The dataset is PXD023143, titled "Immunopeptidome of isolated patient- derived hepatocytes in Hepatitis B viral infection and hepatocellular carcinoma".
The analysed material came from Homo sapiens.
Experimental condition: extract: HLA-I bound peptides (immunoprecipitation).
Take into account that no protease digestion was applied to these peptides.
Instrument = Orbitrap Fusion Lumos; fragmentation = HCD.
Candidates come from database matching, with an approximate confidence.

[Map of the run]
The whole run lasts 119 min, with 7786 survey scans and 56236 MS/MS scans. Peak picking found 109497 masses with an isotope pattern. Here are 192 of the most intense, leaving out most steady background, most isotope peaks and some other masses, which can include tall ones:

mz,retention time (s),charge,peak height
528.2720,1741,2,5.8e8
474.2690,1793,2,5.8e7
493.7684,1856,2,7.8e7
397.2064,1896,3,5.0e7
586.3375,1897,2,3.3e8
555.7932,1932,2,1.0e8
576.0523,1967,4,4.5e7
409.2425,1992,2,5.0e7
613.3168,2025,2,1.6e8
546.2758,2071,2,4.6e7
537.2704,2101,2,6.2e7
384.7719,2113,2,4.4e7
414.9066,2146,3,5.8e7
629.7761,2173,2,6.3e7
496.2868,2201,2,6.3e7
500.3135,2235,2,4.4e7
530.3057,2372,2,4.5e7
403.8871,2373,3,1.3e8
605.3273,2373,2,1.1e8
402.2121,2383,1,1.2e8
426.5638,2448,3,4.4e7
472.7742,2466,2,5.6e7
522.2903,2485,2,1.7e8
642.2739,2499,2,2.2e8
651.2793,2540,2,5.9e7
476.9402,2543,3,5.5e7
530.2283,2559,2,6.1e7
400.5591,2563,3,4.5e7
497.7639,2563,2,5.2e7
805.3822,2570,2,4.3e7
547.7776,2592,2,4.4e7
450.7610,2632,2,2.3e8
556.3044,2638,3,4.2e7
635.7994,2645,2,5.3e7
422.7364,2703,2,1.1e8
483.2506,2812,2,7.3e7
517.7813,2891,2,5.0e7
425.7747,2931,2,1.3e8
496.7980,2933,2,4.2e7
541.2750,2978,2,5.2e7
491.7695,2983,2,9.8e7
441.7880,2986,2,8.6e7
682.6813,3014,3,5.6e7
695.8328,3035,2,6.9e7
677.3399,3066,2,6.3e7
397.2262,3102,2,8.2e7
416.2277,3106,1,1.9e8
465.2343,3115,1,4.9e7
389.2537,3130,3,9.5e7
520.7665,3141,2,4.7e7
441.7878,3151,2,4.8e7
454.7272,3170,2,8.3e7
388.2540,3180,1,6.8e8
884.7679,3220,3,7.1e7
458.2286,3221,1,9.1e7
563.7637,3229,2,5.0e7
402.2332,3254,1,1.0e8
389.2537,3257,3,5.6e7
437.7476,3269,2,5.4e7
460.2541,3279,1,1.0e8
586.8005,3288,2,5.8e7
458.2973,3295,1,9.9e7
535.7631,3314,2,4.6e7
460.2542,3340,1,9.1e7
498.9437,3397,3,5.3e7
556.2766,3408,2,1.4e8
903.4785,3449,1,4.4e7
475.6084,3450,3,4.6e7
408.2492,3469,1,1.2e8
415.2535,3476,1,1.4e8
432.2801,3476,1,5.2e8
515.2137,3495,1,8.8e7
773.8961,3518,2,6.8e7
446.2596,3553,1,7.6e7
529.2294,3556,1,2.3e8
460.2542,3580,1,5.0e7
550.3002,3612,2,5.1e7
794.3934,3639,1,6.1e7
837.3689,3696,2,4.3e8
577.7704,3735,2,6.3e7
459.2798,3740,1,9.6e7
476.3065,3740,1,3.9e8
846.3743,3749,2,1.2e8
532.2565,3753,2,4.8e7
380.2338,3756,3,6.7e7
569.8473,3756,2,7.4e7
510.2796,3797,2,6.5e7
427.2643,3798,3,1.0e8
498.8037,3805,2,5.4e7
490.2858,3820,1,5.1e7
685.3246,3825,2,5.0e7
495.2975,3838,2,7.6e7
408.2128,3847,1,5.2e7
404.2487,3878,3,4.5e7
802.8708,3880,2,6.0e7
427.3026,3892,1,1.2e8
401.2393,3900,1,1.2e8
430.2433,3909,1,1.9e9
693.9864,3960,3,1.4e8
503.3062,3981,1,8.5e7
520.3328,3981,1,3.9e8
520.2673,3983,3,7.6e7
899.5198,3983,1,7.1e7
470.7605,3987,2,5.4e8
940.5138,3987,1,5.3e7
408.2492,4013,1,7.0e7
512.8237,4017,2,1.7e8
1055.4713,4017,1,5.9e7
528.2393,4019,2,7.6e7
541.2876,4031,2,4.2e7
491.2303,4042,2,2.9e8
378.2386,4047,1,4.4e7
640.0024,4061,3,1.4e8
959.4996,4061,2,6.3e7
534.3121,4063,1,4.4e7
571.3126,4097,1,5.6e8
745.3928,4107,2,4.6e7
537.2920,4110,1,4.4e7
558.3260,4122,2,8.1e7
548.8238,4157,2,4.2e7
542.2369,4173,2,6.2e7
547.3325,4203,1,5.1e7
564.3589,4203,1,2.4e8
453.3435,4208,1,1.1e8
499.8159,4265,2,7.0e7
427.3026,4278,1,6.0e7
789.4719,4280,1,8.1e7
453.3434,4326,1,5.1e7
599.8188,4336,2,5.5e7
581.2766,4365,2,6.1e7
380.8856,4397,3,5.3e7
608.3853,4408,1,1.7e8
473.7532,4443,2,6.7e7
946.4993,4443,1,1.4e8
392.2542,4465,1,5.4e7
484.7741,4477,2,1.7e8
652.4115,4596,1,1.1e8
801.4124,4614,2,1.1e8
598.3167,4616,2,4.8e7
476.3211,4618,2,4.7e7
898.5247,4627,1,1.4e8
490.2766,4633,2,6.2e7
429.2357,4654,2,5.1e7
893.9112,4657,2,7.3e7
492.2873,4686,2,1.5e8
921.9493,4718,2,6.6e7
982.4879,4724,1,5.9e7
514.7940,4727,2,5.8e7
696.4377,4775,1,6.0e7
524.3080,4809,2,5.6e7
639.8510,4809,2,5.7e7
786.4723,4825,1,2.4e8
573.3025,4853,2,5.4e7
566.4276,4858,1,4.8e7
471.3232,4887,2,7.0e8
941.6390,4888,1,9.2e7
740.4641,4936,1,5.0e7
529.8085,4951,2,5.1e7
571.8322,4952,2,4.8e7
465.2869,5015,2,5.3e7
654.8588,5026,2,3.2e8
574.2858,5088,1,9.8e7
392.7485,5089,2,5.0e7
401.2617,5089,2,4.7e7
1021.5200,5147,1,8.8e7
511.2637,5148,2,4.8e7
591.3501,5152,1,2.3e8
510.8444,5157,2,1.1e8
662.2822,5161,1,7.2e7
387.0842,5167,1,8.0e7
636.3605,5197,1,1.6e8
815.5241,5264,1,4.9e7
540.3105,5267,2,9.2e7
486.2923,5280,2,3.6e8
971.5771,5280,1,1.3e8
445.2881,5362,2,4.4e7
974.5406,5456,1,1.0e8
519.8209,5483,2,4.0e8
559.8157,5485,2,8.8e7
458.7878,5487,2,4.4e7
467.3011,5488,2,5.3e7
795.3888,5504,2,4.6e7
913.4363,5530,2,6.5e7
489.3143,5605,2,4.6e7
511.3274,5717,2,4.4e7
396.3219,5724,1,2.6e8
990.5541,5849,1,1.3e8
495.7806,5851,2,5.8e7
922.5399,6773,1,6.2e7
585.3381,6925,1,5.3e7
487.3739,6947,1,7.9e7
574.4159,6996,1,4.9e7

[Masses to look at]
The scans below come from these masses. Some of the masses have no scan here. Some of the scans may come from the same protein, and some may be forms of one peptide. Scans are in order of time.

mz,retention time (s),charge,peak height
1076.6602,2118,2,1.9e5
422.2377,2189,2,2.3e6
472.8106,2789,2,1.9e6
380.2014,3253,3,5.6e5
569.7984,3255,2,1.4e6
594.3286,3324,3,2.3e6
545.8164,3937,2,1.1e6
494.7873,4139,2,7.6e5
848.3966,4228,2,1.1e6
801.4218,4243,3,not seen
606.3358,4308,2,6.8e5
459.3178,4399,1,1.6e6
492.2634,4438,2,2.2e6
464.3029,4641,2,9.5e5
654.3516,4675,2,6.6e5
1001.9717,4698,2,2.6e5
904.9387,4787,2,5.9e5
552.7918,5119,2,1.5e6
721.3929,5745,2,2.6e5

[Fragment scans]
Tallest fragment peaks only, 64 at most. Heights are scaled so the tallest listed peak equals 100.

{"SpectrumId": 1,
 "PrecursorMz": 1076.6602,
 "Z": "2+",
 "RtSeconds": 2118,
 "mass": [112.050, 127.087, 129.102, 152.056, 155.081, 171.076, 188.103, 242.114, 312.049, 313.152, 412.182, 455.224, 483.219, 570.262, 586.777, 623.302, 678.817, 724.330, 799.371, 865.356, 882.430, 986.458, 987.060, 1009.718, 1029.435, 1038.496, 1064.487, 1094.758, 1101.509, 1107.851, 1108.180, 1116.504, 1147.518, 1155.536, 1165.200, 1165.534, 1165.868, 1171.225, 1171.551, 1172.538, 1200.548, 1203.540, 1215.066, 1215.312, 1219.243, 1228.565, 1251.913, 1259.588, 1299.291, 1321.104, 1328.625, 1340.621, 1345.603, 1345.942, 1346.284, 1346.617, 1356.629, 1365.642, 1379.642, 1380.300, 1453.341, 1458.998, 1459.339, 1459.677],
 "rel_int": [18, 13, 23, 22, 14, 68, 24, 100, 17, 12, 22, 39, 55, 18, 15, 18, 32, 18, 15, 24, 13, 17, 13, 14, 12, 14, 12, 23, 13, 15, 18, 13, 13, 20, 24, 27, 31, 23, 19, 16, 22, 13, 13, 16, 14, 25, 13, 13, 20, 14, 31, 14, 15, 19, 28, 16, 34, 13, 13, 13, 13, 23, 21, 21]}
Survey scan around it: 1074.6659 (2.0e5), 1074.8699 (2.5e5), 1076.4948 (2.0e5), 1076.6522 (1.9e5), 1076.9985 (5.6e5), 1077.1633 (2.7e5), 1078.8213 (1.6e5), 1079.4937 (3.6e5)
First choice: no reliable match

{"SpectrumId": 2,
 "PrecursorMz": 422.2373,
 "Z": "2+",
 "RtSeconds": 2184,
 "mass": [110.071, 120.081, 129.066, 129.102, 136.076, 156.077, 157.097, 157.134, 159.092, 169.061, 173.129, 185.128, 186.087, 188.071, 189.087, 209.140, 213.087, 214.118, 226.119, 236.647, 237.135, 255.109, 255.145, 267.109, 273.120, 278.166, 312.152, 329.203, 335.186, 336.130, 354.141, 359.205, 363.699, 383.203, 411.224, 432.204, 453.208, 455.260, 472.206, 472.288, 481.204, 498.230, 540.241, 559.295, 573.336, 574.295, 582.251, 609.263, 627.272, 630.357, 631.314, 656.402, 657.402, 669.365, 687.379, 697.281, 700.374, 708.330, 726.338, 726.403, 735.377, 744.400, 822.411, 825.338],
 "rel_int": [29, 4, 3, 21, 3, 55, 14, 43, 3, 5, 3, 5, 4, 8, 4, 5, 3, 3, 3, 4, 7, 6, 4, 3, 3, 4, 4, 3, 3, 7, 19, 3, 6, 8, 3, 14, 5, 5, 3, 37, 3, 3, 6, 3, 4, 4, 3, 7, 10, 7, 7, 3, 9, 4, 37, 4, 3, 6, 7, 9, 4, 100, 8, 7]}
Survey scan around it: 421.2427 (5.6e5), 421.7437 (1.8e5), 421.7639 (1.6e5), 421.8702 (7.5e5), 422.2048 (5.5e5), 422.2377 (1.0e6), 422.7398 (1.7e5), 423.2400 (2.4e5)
First choice: VGGGTPSRL (99%)
Explained peaks: 129.102 [a2]; 157.097 [b2]; 214.118 [b3]; 236.647 [y4++]; 273.120 [internal GGGT]; 278.166 [y5-H2O++]; 335.186 [y7-H2O++]; 363.699 [y8-H2O++]; 455.260 [y4-NH3]; 472.288 [y4]; 573.336 [y5]; 630.357 [y6]; 669.365 [y7-H2O]; 687.379 [y7]; 744.400 [y8]

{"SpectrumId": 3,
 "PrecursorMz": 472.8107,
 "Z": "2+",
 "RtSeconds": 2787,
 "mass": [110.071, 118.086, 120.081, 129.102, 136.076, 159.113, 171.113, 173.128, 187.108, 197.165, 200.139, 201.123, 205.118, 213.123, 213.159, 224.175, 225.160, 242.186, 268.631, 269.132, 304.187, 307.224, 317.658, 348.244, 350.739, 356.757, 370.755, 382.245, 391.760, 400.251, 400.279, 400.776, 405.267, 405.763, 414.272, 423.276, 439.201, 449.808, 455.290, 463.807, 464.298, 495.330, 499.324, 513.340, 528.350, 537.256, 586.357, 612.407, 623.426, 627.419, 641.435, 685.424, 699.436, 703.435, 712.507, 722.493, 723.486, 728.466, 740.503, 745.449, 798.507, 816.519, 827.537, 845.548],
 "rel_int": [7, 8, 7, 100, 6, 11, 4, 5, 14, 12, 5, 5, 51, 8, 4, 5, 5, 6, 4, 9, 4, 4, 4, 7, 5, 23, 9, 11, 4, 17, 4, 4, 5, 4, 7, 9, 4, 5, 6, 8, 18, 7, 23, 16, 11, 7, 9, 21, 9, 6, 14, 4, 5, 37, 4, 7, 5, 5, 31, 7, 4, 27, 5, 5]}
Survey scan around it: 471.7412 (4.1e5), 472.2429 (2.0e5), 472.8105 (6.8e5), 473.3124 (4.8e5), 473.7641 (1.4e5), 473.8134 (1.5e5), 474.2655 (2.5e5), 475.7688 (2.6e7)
First choice: KLGTKIVSV (99%)
Explained peaks: 118.086 [y1]; 171.113 [internal LG]; 187.108 [y2-H2O]; 205.118 [y2]; 213.159 [internal IV]; 224.175 [b2-H2O]; 225.160 [b2-NH3]; 242.186 [b2]; 304.187 [y3]; 370.755 [b7++]; 382.245 [b4-H2O]; 400.251 [b4]; 405.267 [b8-H2O++]; 414.272 [b8++]; 463.807 [parent-H2O++]; 464.298 [parent-NH3++]; 528.350 [b5]; 623.426 [b6-H2O]; 641.435 [b6]; 685.424 [y7-H2O]; 703.435 [y7]; 712.507 [a7]; 722.493 [b7-H2O]; 740.503 [b7]; 798.507 [y8-H2O]; 816.519 [y8]; 827.537 [b8]

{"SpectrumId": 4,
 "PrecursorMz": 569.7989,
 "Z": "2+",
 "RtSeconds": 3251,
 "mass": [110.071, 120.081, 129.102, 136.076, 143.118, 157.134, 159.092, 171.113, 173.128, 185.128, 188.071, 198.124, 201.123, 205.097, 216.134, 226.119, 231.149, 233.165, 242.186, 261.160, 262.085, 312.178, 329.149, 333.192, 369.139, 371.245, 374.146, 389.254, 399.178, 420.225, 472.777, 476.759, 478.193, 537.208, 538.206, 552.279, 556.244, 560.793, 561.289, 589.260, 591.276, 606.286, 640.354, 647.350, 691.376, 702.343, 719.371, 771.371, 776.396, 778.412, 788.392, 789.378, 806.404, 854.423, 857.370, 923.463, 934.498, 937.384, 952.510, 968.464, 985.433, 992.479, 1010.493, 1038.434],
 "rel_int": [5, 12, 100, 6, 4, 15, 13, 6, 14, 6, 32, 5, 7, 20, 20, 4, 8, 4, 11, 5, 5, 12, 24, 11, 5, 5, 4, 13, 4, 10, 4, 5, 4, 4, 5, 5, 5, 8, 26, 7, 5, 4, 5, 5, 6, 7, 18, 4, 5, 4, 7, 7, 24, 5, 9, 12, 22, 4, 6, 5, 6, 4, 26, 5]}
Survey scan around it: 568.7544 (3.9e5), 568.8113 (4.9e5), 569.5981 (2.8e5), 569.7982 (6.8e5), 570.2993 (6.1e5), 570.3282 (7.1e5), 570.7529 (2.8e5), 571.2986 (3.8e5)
First choice: KSFENISKW (99%)
Explained peaks: 120.081 [imm. F]; 159.092 [imm. W]; 173.128 [internal IS-CO]; 198.124 [b2-H2O]; 201.123 [internal IS]; 205.097 [y1]; 216.134 [b2]; 333.192 [y2]; 420.225 [y3]; 478.193 [internal SFEN]; 560.793 [parent-H2O++]; 561.289 [parent-NH3++]; 589.260 [b5-NH3]; 606.286 [b5]; 647.350 [y5]; 691.376 [a6]; 702.343 [b6-NH3]; 719.371 [b6]; 776.396 [y6]; 778.412 [a7]; 788.392 [b7-H2O]; 789.378 [b7-NH3]; 806.404 [b7]; 923.463 [y7]; 934.498 [b8]; 992.479 [y8-H2O]; 1010.493 [y8]

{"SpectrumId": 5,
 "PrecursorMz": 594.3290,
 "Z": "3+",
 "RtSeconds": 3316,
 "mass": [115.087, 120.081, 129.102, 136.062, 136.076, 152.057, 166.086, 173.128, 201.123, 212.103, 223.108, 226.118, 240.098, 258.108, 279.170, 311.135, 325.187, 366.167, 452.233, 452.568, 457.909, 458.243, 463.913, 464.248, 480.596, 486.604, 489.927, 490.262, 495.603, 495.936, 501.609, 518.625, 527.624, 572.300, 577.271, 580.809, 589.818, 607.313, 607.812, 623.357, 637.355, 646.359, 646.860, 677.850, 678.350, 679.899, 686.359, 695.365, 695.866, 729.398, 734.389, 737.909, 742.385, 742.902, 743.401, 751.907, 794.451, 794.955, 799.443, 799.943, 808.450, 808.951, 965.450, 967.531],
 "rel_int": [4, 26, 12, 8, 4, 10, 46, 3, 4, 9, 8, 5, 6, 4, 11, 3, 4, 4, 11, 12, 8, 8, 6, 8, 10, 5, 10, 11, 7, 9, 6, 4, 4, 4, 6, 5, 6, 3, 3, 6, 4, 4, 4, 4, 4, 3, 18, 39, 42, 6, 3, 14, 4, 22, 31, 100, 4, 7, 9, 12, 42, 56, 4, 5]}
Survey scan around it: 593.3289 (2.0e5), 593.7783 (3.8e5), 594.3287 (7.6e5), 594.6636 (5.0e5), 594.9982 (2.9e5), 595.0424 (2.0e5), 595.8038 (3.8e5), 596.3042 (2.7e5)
First choice: EQAERKPKPNPNLLF (99%)
Explained peaks: 120.081 [imm. F]; 166.086 [y1]; 212.103 [internal PN]; 240.098 [b2-H2O]; 258.108 [b2]; 279.170 [y2]; 311.135 [b3-H2O]; 325.187 [internal PNL]; 580.809 [b10-H2O++]; 589.818 [b10++]; 686.359 [b12-H2O++]; 695.365 [b12++]; 695.866 [b12++ 13C]; 742.385 [b6]; 742.902 [b13-H2O++]; 743.401 [b13-NH3++]; 751.907 [b13++]; 799.443 [b14-H2O++]; 799.943 [b14-NH3++]; 808.450 [b14++]; 808.951 [b14++ 13C]; 967.531 [b8]

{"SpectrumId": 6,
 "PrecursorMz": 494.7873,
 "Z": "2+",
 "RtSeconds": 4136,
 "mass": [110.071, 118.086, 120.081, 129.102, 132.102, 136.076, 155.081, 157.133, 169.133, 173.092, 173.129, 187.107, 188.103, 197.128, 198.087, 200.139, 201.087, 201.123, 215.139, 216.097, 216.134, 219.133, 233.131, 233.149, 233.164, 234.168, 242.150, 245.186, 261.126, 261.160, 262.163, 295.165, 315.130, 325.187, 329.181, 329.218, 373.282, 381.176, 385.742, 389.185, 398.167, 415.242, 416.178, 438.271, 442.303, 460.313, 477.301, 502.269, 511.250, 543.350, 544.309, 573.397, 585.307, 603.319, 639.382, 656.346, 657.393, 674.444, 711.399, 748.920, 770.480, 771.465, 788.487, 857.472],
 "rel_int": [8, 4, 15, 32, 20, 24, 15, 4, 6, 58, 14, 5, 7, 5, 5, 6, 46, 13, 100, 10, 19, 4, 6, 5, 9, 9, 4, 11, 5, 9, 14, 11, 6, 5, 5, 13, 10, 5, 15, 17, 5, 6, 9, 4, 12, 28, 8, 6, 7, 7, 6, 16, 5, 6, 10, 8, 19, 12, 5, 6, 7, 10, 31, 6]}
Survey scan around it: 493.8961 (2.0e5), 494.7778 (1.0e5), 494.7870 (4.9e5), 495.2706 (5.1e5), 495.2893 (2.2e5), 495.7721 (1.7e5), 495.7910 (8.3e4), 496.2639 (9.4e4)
First choice: AENTLSKLL (99%)
Explained peaks: 132.102 [y1]; 173.092 [a2]; 201.087 [b2]; 245.186 [y2]; 315.130 [b3]; 329.181 [internal NTL]; 329.218 [internal LSK]; 373.282 [y3]; 385.742 [y7-H2O++]; 398.167 [b4-H2O]; 416.178 [b4]; 442.303 [y4-H2O]; 460.313 [y4]; 511.250 [b5-H2O]; 573.397 [y5]; 674.444 [y6]; 770.480 [y7-H2O]; 771.465 [y7-NH3]; 788.487 [y7]; 857.472 [b8]

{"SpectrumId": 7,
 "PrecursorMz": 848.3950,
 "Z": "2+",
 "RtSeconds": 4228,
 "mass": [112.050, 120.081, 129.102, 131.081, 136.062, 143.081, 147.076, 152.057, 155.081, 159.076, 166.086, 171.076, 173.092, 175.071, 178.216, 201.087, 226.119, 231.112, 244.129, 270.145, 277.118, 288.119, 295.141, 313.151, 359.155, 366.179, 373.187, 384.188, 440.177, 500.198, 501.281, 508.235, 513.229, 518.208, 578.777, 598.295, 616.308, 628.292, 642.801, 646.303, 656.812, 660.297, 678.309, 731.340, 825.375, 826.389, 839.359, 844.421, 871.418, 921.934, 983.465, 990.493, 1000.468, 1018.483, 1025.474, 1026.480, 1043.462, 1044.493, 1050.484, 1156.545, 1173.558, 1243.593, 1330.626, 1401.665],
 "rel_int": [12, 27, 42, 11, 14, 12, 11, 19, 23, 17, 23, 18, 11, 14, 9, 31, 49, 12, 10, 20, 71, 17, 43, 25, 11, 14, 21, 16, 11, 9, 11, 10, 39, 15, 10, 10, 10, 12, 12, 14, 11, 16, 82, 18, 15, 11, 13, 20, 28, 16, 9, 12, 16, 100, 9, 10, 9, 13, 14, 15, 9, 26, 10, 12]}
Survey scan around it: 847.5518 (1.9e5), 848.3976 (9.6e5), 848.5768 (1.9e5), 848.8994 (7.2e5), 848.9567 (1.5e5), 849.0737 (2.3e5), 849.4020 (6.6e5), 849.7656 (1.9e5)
First choice: SSLDDKPQFPGASAEF (99%)
Explained peaks: 120.081 [imm. F]; 131.081 [internal AS-CO]; 147.076 [a2]; 155.081 [internal PG]; 159.076 [internal AS]; 166.086 [y1]; 173.092 [internal AE-CO]; 175.071 [b2]; 201.087 [internal AE]; 226.119 [internal PQ]; 244.129 [internal DK]; 270.145 [b3-H2O]; 277.118 [y2-H2O]; 288.119 [internal SAE]; 313.151 [internal PGAS]; 359.155 [internal DDK]; 373.187 [internal PQF]; 384.188 [internal PGASA]; 500.198 [b5-H2O]; 501.281 [internal KPQF]; 513.229 [internal PGASAE]; 518.208 [b5]; 598.295 [internal PQFPGA]; 628.292 [b6-H2O]; 646.303 [b6]; 656.812 [b13-H2O++]; 660.297 [y7-H2O]; 678.309 [y7]; 825.375 [y8]; 871.418 [b8]; 990.493 [a9]; 1000.468 [b9-H2O]; 1018.483 [b9]; 1050.484 [y10]; 1243.593 [b12]; 1330.626 [b13]; 1401.665 [b14]

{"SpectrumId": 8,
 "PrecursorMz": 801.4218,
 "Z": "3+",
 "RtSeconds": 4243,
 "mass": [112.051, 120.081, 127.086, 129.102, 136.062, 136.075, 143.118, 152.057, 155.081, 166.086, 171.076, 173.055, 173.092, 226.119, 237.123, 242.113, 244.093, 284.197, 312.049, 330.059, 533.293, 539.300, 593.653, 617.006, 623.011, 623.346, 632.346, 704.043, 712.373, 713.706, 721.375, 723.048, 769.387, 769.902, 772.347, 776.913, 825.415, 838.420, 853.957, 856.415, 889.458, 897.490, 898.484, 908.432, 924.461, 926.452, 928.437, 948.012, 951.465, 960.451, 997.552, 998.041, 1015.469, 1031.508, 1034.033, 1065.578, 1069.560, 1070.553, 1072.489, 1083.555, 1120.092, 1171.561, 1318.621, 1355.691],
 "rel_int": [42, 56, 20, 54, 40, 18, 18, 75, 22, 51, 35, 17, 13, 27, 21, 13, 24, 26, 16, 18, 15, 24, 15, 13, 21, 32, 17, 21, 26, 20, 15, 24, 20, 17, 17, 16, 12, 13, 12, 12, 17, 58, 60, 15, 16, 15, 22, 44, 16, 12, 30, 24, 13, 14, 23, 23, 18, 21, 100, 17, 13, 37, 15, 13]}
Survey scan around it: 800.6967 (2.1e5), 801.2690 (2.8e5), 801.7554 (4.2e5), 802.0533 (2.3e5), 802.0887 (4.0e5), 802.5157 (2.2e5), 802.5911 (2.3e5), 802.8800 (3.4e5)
First choice: (ac)-ASGNARIGKPAPDFKATAVVDGAF (90%)
Explained peaks: 120.081 [imm. F]; 166.086 [y1]; 173.092 [a2]; 237.123 [y2]; 244.093 [internal DGA]; 533.293 [b11++]; 712.373 [b7]; 769.387 [b8]; 776.913 [b15++]; 853.957 [b17-H2O++]; 897.490 [b9]; 898.484 [b18++]; 948.012 [b19++]; 997.552 [b20++]; 1065.578 [b11]

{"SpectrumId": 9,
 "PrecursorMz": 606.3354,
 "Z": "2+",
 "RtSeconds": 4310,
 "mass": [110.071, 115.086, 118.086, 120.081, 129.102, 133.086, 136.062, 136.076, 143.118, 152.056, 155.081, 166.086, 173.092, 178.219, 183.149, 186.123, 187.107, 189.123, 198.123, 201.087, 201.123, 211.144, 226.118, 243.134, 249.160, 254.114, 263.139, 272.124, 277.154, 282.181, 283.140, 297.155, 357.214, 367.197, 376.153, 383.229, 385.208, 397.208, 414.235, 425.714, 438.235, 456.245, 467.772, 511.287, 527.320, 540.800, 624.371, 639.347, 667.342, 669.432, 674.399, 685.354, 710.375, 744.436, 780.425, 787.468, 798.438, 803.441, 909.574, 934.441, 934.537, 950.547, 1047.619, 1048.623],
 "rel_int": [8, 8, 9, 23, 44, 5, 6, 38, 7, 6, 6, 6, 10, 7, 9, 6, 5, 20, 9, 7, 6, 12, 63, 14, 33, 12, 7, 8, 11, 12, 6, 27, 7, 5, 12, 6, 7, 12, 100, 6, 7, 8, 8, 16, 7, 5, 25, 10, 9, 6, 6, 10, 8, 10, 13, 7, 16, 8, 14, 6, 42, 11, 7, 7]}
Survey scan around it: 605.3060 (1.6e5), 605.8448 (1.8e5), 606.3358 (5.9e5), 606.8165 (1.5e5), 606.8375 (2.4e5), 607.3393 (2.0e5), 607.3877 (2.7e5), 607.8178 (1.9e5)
First choice: SSPLATQIPQAV (99%)
Explained peaks: 118.086 [y1]; 189.123 [y2]; 254.114 [b3-H2O]; 272.124 [b3]; 282.181 [internal PLA]; 297.155 [internal PQA]; 357.214 [a4]; 367.197 [b4-H2O]; 383.229 [internal PLAT]; 385.208 [b4]; 397.208 [y4-NH3]; 414.235 [y4]; 438.235 [b5-H2O]; 456.245 [b5]; 511.287 [internal PLATQ]; 527.320 [y5]; 624.371 [internal PLATQI]; 667.342 [b7-H2O]; 685.354 [b7]; 780.425 [b8-H2O]; 798.438 [b8]

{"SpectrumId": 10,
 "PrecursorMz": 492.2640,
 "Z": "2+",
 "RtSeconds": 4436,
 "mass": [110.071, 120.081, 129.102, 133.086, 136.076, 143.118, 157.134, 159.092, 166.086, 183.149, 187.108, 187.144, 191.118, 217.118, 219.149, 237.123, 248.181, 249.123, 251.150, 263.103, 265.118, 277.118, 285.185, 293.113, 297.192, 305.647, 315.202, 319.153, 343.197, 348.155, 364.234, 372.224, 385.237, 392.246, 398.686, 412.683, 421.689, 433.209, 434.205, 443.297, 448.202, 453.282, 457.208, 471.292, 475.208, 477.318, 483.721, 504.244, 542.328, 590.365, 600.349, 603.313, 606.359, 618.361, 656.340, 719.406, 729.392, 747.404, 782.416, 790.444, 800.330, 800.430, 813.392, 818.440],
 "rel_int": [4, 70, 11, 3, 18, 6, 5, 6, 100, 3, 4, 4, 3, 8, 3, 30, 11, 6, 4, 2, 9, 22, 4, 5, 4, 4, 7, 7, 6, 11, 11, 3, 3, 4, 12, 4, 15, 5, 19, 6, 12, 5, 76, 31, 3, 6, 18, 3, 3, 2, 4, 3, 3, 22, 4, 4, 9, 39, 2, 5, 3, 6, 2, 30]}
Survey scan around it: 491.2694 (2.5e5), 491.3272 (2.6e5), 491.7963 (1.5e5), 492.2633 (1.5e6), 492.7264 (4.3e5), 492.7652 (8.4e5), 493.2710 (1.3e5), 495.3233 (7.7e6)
First choice: KSVGVFEAF (99%)
Explained peaks: 120.081 [imm. F]; 166.086 [y1]; 187.108 [internal SV]; 237.123 [y2]; 249.123 [internal FE-CO]; 277.118 [internal FE]; 297.192 [b3-H2O]; 315.202 [b3]; 343.197 [internal SVGV]; 348.155 [y3-H2O]; 372.224 [b4]; 433.209 [internal GVFE]; 443.297 [a5]; 453.282 [b5-H2O]; 471.292 [b5]; 590.365 [a6]; 600.349 [b6-H2O]; 618.361 [b6]; 719.406 [a7]; 729.392 [b7-H2O]; 747.404 [b7]; 790.444 [a8]; 800.430 [b8-H2O]; 818.440 [b8]

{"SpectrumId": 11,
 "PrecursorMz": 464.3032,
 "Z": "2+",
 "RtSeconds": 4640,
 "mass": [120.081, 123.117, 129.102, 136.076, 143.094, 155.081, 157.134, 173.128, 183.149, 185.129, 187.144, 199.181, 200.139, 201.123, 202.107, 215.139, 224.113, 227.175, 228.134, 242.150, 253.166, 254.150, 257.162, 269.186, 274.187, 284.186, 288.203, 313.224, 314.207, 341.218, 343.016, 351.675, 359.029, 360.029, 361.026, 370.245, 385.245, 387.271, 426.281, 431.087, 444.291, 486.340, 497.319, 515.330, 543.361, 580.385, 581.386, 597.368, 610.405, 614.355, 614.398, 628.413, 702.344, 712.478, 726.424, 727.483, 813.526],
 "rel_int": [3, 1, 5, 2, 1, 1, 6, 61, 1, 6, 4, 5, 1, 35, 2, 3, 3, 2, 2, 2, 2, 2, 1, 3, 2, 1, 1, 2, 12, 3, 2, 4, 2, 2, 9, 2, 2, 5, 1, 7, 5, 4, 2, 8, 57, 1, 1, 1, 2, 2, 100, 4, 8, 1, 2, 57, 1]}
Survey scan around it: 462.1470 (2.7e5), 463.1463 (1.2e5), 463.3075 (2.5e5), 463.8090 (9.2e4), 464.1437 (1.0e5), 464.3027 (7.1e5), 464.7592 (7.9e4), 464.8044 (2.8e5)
First choice: SLIAGVIRV (99%)
Explained peaks: 157.134 [internal IA-CO]; 173.128 [a2]; 185.129 [internal IA]; 199.181 [internal LI-CO]; 201.123 [b2]; 227.175 [internal LI]; 228.134 [internal AGV]; 242.150 [internal IAG]; 257.162 [y2-NH3]; 274.187 [y2]; 314.207 [b3]; 341.218 [internal IAGV]; 370.245 [y3-NH3]; 385.245 [b4]; 387.271 [y3]; 426.281 [internal GVIR]; 486.340 [y4]; 543.361 [y5]; 597.368 [y6-NH3]; 614.398 [y6]; 727.483 [y7]

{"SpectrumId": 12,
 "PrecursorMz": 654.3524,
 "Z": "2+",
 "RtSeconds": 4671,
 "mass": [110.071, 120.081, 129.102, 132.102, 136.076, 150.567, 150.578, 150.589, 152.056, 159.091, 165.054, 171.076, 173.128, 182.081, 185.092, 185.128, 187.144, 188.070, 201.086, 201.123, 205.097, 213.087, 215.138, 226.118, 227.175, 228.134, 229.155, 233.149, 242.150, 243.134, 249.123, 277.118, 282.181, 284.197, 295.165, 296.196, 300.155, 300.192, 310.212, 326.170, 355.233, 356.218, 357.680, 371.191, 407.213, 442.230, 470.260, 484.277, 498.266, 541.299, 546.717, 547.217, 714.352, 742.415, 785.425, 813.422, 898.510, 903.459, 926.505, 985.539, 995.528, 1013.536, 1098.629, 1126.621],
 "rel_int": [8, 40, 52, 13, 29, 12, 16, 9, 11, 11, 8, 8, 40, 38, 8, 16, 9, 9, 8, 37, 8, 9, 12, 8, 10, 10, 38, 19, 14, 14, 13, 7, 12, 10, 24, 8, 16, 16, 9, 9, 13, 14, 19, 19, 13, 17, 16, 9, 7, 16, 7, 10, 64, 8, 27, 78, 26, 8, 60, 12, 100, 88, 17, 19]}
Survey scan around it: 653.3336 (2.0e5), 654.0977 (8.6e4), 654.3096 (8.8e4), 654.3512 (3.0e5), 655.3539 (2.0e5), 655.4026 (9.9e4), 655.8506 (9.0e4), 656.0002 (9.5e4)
First choice: (ac)-AASSRAQVLSLY (95%)
Explained peaks: 136.076 [imm. Y]; 173.128 [internal LS-CO]; 182.081 [y1]; 185.092 [b2]; 201.123 [internal LS]; 228.134 [internal QV]; 282.181 [internal VLS-H2O]; 295.165 [y2]; 300.192 [internal VLS]; 357.680 [b7++]; 407.213 [b8++]; 498.266 [b10-H2O++]; 714.352 [b7]; 785.425 [a8]; 813.422 [b8]; 898.510 [a9]; 926.505 [b9]; 985.539 [a10]; 995.528 [b10-H2O]; 1013.536 [b10]; 1098.629 [a11]; 1126.621 [b11]

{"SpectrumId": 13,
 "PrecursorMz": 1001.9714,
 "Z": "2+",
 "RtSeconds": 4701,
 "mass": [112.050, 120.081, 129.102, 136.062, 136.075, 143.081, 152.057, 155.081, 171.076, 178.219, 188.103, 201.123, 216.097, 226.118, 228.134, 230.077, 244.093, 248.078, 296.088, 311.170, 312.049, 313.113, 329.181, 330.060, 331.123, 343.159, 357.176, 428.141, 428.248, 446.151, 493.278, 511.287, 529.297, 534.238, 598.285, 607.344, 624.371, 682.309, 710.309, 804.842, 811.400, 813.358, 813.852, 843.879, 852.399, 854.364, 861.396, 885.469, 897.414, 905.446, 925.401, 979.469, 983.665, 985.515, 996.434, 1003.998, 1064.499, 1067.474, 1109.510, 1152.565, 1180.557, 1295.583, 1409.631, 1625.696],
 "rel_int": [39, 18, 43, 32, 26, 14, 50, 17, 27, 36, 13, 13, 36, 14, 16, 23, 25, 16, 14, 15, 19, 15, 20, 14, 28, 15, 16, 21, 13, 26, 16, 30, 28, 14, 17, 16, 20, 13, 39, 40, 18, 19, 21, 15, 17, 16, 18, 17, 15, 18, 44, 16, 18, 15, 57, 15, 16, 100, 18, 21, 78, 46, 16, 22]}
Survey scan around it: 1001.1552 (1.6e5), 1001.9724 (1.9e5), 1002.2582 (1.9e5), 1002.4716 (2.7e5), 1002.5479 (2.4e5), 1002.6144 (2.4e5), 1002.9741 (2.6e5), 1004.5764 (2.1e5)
First choice: GEEGTHVGSAAALDNTDLVF (90%)
Explained peaks: 120.081 [imm. F]; 216.097 [internal GSA]; 313.113 [internal DNT-H2O]; 331.123 [internal DNT]; 343.159 [internal LDN]; 446.151 [internal DNTD]; 534.238 [b12++]; 682.309 [a7]; 710.309 [b7]; 804.842 [b17-NH3++]; 813.358 [b17++]; 813.852 [b17++ 13C]; 854.364 [b9]; 925.401 [b10]; 996.434 [b11]; 1067.474 [b12]; 1152.565 [a13]; 1180.557 [b13]; 1295.583 [b14]; 1409.631 [b15]; 1625.696 [b17]

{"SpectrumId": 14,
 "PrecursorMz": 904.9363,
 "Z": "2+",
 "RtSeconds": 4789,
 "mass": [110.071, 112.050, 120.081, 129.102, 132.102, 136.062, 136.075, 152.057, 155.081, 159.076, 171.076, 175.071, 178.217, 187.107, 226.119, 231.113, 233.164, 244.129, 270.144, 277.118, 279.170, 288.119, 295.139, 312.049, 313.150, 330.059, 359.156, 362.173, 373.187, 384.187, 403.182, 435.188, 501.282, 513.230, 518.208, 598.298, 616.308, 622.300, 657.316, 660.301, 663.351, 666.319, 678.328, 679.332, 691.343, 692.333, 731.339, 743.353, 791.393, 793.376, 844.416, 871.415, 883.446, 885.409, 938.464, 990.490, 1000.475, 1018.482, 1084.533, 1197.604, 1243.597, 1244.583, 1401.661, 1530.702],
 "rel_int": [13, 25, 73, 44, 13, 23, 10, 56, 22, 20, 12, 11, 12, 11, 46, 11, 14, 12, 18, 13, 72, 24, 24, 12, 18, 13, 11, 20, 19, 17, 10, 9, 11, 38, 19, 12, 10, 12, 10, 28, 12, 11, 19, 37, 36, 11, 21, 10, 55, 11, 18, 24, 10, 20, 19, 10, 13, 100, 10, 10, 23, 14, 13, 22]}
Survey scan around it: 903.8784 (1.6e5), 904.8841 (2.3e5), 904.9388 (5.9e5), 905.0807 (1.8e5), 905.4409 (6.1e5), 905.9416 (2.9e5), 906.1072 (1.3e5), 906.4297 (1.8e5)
Against scan 7, the neutral mass is about 113.08 Da heavier. Recurring here: scan 7's b2, b5, b8, b9, b12 and b14. Shifted by that mass: that scan's y1 to 279.170 (y2 here), y7 to 791.393 (y8 here), y8 to 938.464 (y9 here).
First choice: SSLDDKPQFPGASAEFI (99%)
Explained peaks: 120.081 [imm. F]; 132.102 [y1]; 175.071 [b2]; 226.119 [internal PGA]; 270.144 [b3-H2O]; 279.170 [y2]; 288.119 [internal SAE]; 313.150 [internal PGAS]; 359.156 [internal DDK]; 373.187 [internal PQF]; 384.187 [internal PGASA]; 403.182 [b4]; 435.188 [internal SAEF]; 501.282 [internal KPQF]; 513.230 [internal PGASAE]; 518.208 [b5]; 598.298 [internal PQFPGA]; 622.300 [b12++]; 692.333 [b14-H2O++]; 743.353 [b7]; 791.393 [y8]; 871.415 [b8]; 938.464 [y9]; 990.490 [a9]; 1000.475 [b9-H2O]; 1018.482 [b9]; 1243.597 [b12]; 1401.661 [b14]; 1530.702 [b15]

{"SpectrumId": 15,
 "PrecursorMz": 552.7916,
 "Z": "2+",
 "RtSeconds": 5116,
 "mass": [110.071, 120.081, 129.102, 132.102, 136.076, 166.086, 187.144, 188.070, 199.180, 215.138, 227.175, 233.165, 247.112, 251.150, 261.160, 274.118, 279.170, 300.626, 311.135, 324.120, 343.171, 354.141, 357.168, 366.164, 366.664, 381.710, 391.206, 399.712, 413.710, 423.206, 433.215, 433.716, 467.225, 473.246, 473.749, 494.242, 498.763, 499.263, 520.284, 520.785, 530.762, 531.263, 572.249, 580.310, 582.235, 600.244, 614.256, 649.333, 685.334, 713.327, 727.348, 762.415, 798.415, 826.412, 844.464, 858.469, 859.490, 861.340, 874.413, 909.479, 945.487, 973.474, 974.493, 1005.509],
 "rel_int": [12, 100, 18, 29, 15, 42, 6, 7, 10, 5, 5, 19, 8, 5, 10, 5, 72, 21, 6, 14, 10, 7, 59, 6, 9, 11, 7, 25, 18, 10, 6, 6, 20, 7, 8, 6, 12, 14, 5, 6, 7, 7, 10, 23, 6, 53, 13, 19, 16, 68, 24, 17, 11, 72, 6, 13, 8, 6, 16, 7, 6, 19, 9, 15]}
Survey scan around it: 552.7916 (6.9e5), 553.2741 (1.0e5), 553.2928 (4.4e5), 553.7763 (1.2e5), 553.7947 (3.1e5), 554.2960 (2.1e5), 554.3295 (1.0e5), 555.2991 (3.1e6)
First choice: VM(ox)DTHLLFL (99%)
Explained peaks: 110.071 [imm. H]; 120.081 [imm. F]; 132.102 [y1]; 199.180 [internal LL-CO]; 227.175 [internal LL]; 247.112 [b2]; 251.150 [internal HL]; 261.160 [y2-H2O]; 279.170 [y2]; 300.626 [b5++]; 354.141 [internal DTH]; 357.168 [b6++]; 413.710 [b7++]; 467.225 [internal DTHL]; 572.249 [a5]; 582.235 [b5-H2O]; 600.244 [b5]; 649.333 [b6-CH4SO]; 685.334 [a6]; 713.327 [b6]; 762.415 [b7-CH4SO]; 798.415 [a7]; 826.412 [b7]; 858.469 [y7]; 909.479 [b8-CH4SO]; 945.487 [a8]; 973.474 [b8]; 1005.509 [y8]

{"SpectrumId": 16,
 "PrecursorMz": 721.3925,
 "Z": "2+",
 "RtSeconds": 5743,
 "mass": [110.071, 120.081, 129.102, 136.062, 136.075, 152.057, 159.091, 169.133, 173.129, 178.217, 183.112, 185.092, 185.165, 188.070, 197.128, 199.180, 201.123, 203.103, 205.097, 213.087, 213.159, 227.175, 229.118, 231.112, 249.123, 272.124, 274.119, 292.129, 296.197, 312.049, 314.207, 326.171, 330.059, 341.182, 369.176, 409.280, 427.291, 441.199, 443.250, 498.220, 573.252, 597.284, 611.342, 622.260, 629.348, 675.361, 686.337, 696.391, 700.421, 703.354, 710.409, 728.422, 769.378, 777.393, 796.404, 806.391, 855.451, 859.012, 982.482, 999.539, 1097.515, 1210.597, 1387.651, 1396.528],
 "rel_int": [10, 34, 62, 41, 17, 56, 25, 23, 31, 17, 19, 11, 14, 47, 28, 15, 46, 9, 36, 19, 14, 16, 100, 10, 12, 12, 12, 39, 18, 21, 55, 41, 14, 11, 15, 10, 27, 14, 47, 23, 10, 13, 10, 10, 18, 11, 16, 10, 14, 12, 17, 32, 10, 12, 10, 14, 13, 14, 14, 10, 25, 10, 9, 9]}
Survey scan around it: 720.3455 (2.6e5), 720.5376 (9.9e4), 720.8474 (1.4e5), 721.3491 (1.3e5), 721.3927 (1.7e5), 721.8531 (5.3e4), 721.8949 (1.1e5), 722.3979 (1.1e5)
First choice: SLILSDVVGDPVEV (90%)
Explained peaks: 173.129 [a2]; 183.112 [b2-H2O]; 201.123 [b2]; 229.118 [y2-H2O]; 272.124 [internal VGD]; 296.197 [b3-H2O]; 314.207 [b3]; 326.171 [internal PVE]; 369.176 [internal VGDP]; 409.280 [b4-H2O]; 427.291 [b4]; 441.199 [internal DPVE]; 443.250 [y4]; 597.284 [y6-H2O]; 611.342 [b6-H2O]; 629.348 [b6]; 700.421 [a7]; 710.409 [b7-H2O]; 728.422 [b7]; 999.539 [b10]

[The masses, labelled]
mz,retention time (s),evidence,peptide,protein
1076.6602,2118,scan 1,unassigned,-
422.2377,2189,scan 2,VGGGTPSRL,DHRS4 (or a close relative)
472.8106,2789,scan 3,KLGTKIVSV,CAVIN2
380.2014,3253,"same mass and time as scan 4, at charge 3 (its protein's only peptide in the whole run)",KSFENISKW,RAB10 (rests on one peptide)
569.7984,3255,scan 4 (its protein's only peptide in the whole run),KSFENISKW,RAB10 (rests on one peptide)
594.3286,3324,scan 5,EQAERKPKPNPNLLF,BCKDHA
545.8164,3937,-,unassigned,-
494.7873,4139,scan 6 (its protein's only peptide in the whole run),AENTLSKLL,DCAF12 (rests on one peptide)
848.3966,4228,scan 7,SSLDDKPQFPGASAEF,BCKDHA
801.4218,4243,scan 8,(ac)-ASGNARIGKPAPDFKATAVVDGAF,PRDX2
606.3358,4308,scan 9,SSPLATQIPQAV,BCKDHA
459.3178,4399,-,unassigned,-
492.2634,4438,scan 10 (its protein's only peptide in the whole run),KSVGVFEAF,VPS26C (rests on one peptide)
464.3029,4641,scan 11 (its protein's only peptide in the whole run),SLIAGVIRV,TBC1D17 (rests on one peptide)
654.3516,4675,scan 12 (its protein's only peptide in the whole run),(ac)-AASSRAQVLSLY,LYRM4 (rests on one peptide)
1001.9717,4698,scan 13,GEEGTHVGSAAALDNTDLVF,BCKDHA
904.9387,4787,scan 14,SSLDDKPQFPGASAEFI,BCKDHA
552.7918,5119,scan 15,VM(ox)DTHLLFL,GLYCTK
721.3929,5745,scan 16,SLILSDVVGDPVEV,GLYCTK

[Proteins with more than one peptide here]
- Scans 5, 7, 9, 13 and 14: 5 peptides of 2-oxoisovalerate dehydrogenase subunit alpha, mitochondrial (BCKDHA, P12694). These scans cover residues 46-62, 136-155, 206-217 and 395-409 of its 445 residues.
- Scans 15 and 16: 2 peptides of Glycerate kinase (GLYCTK, Q8IVS8). These scans cover residues 238-251 and 512-520 of its 523 residues.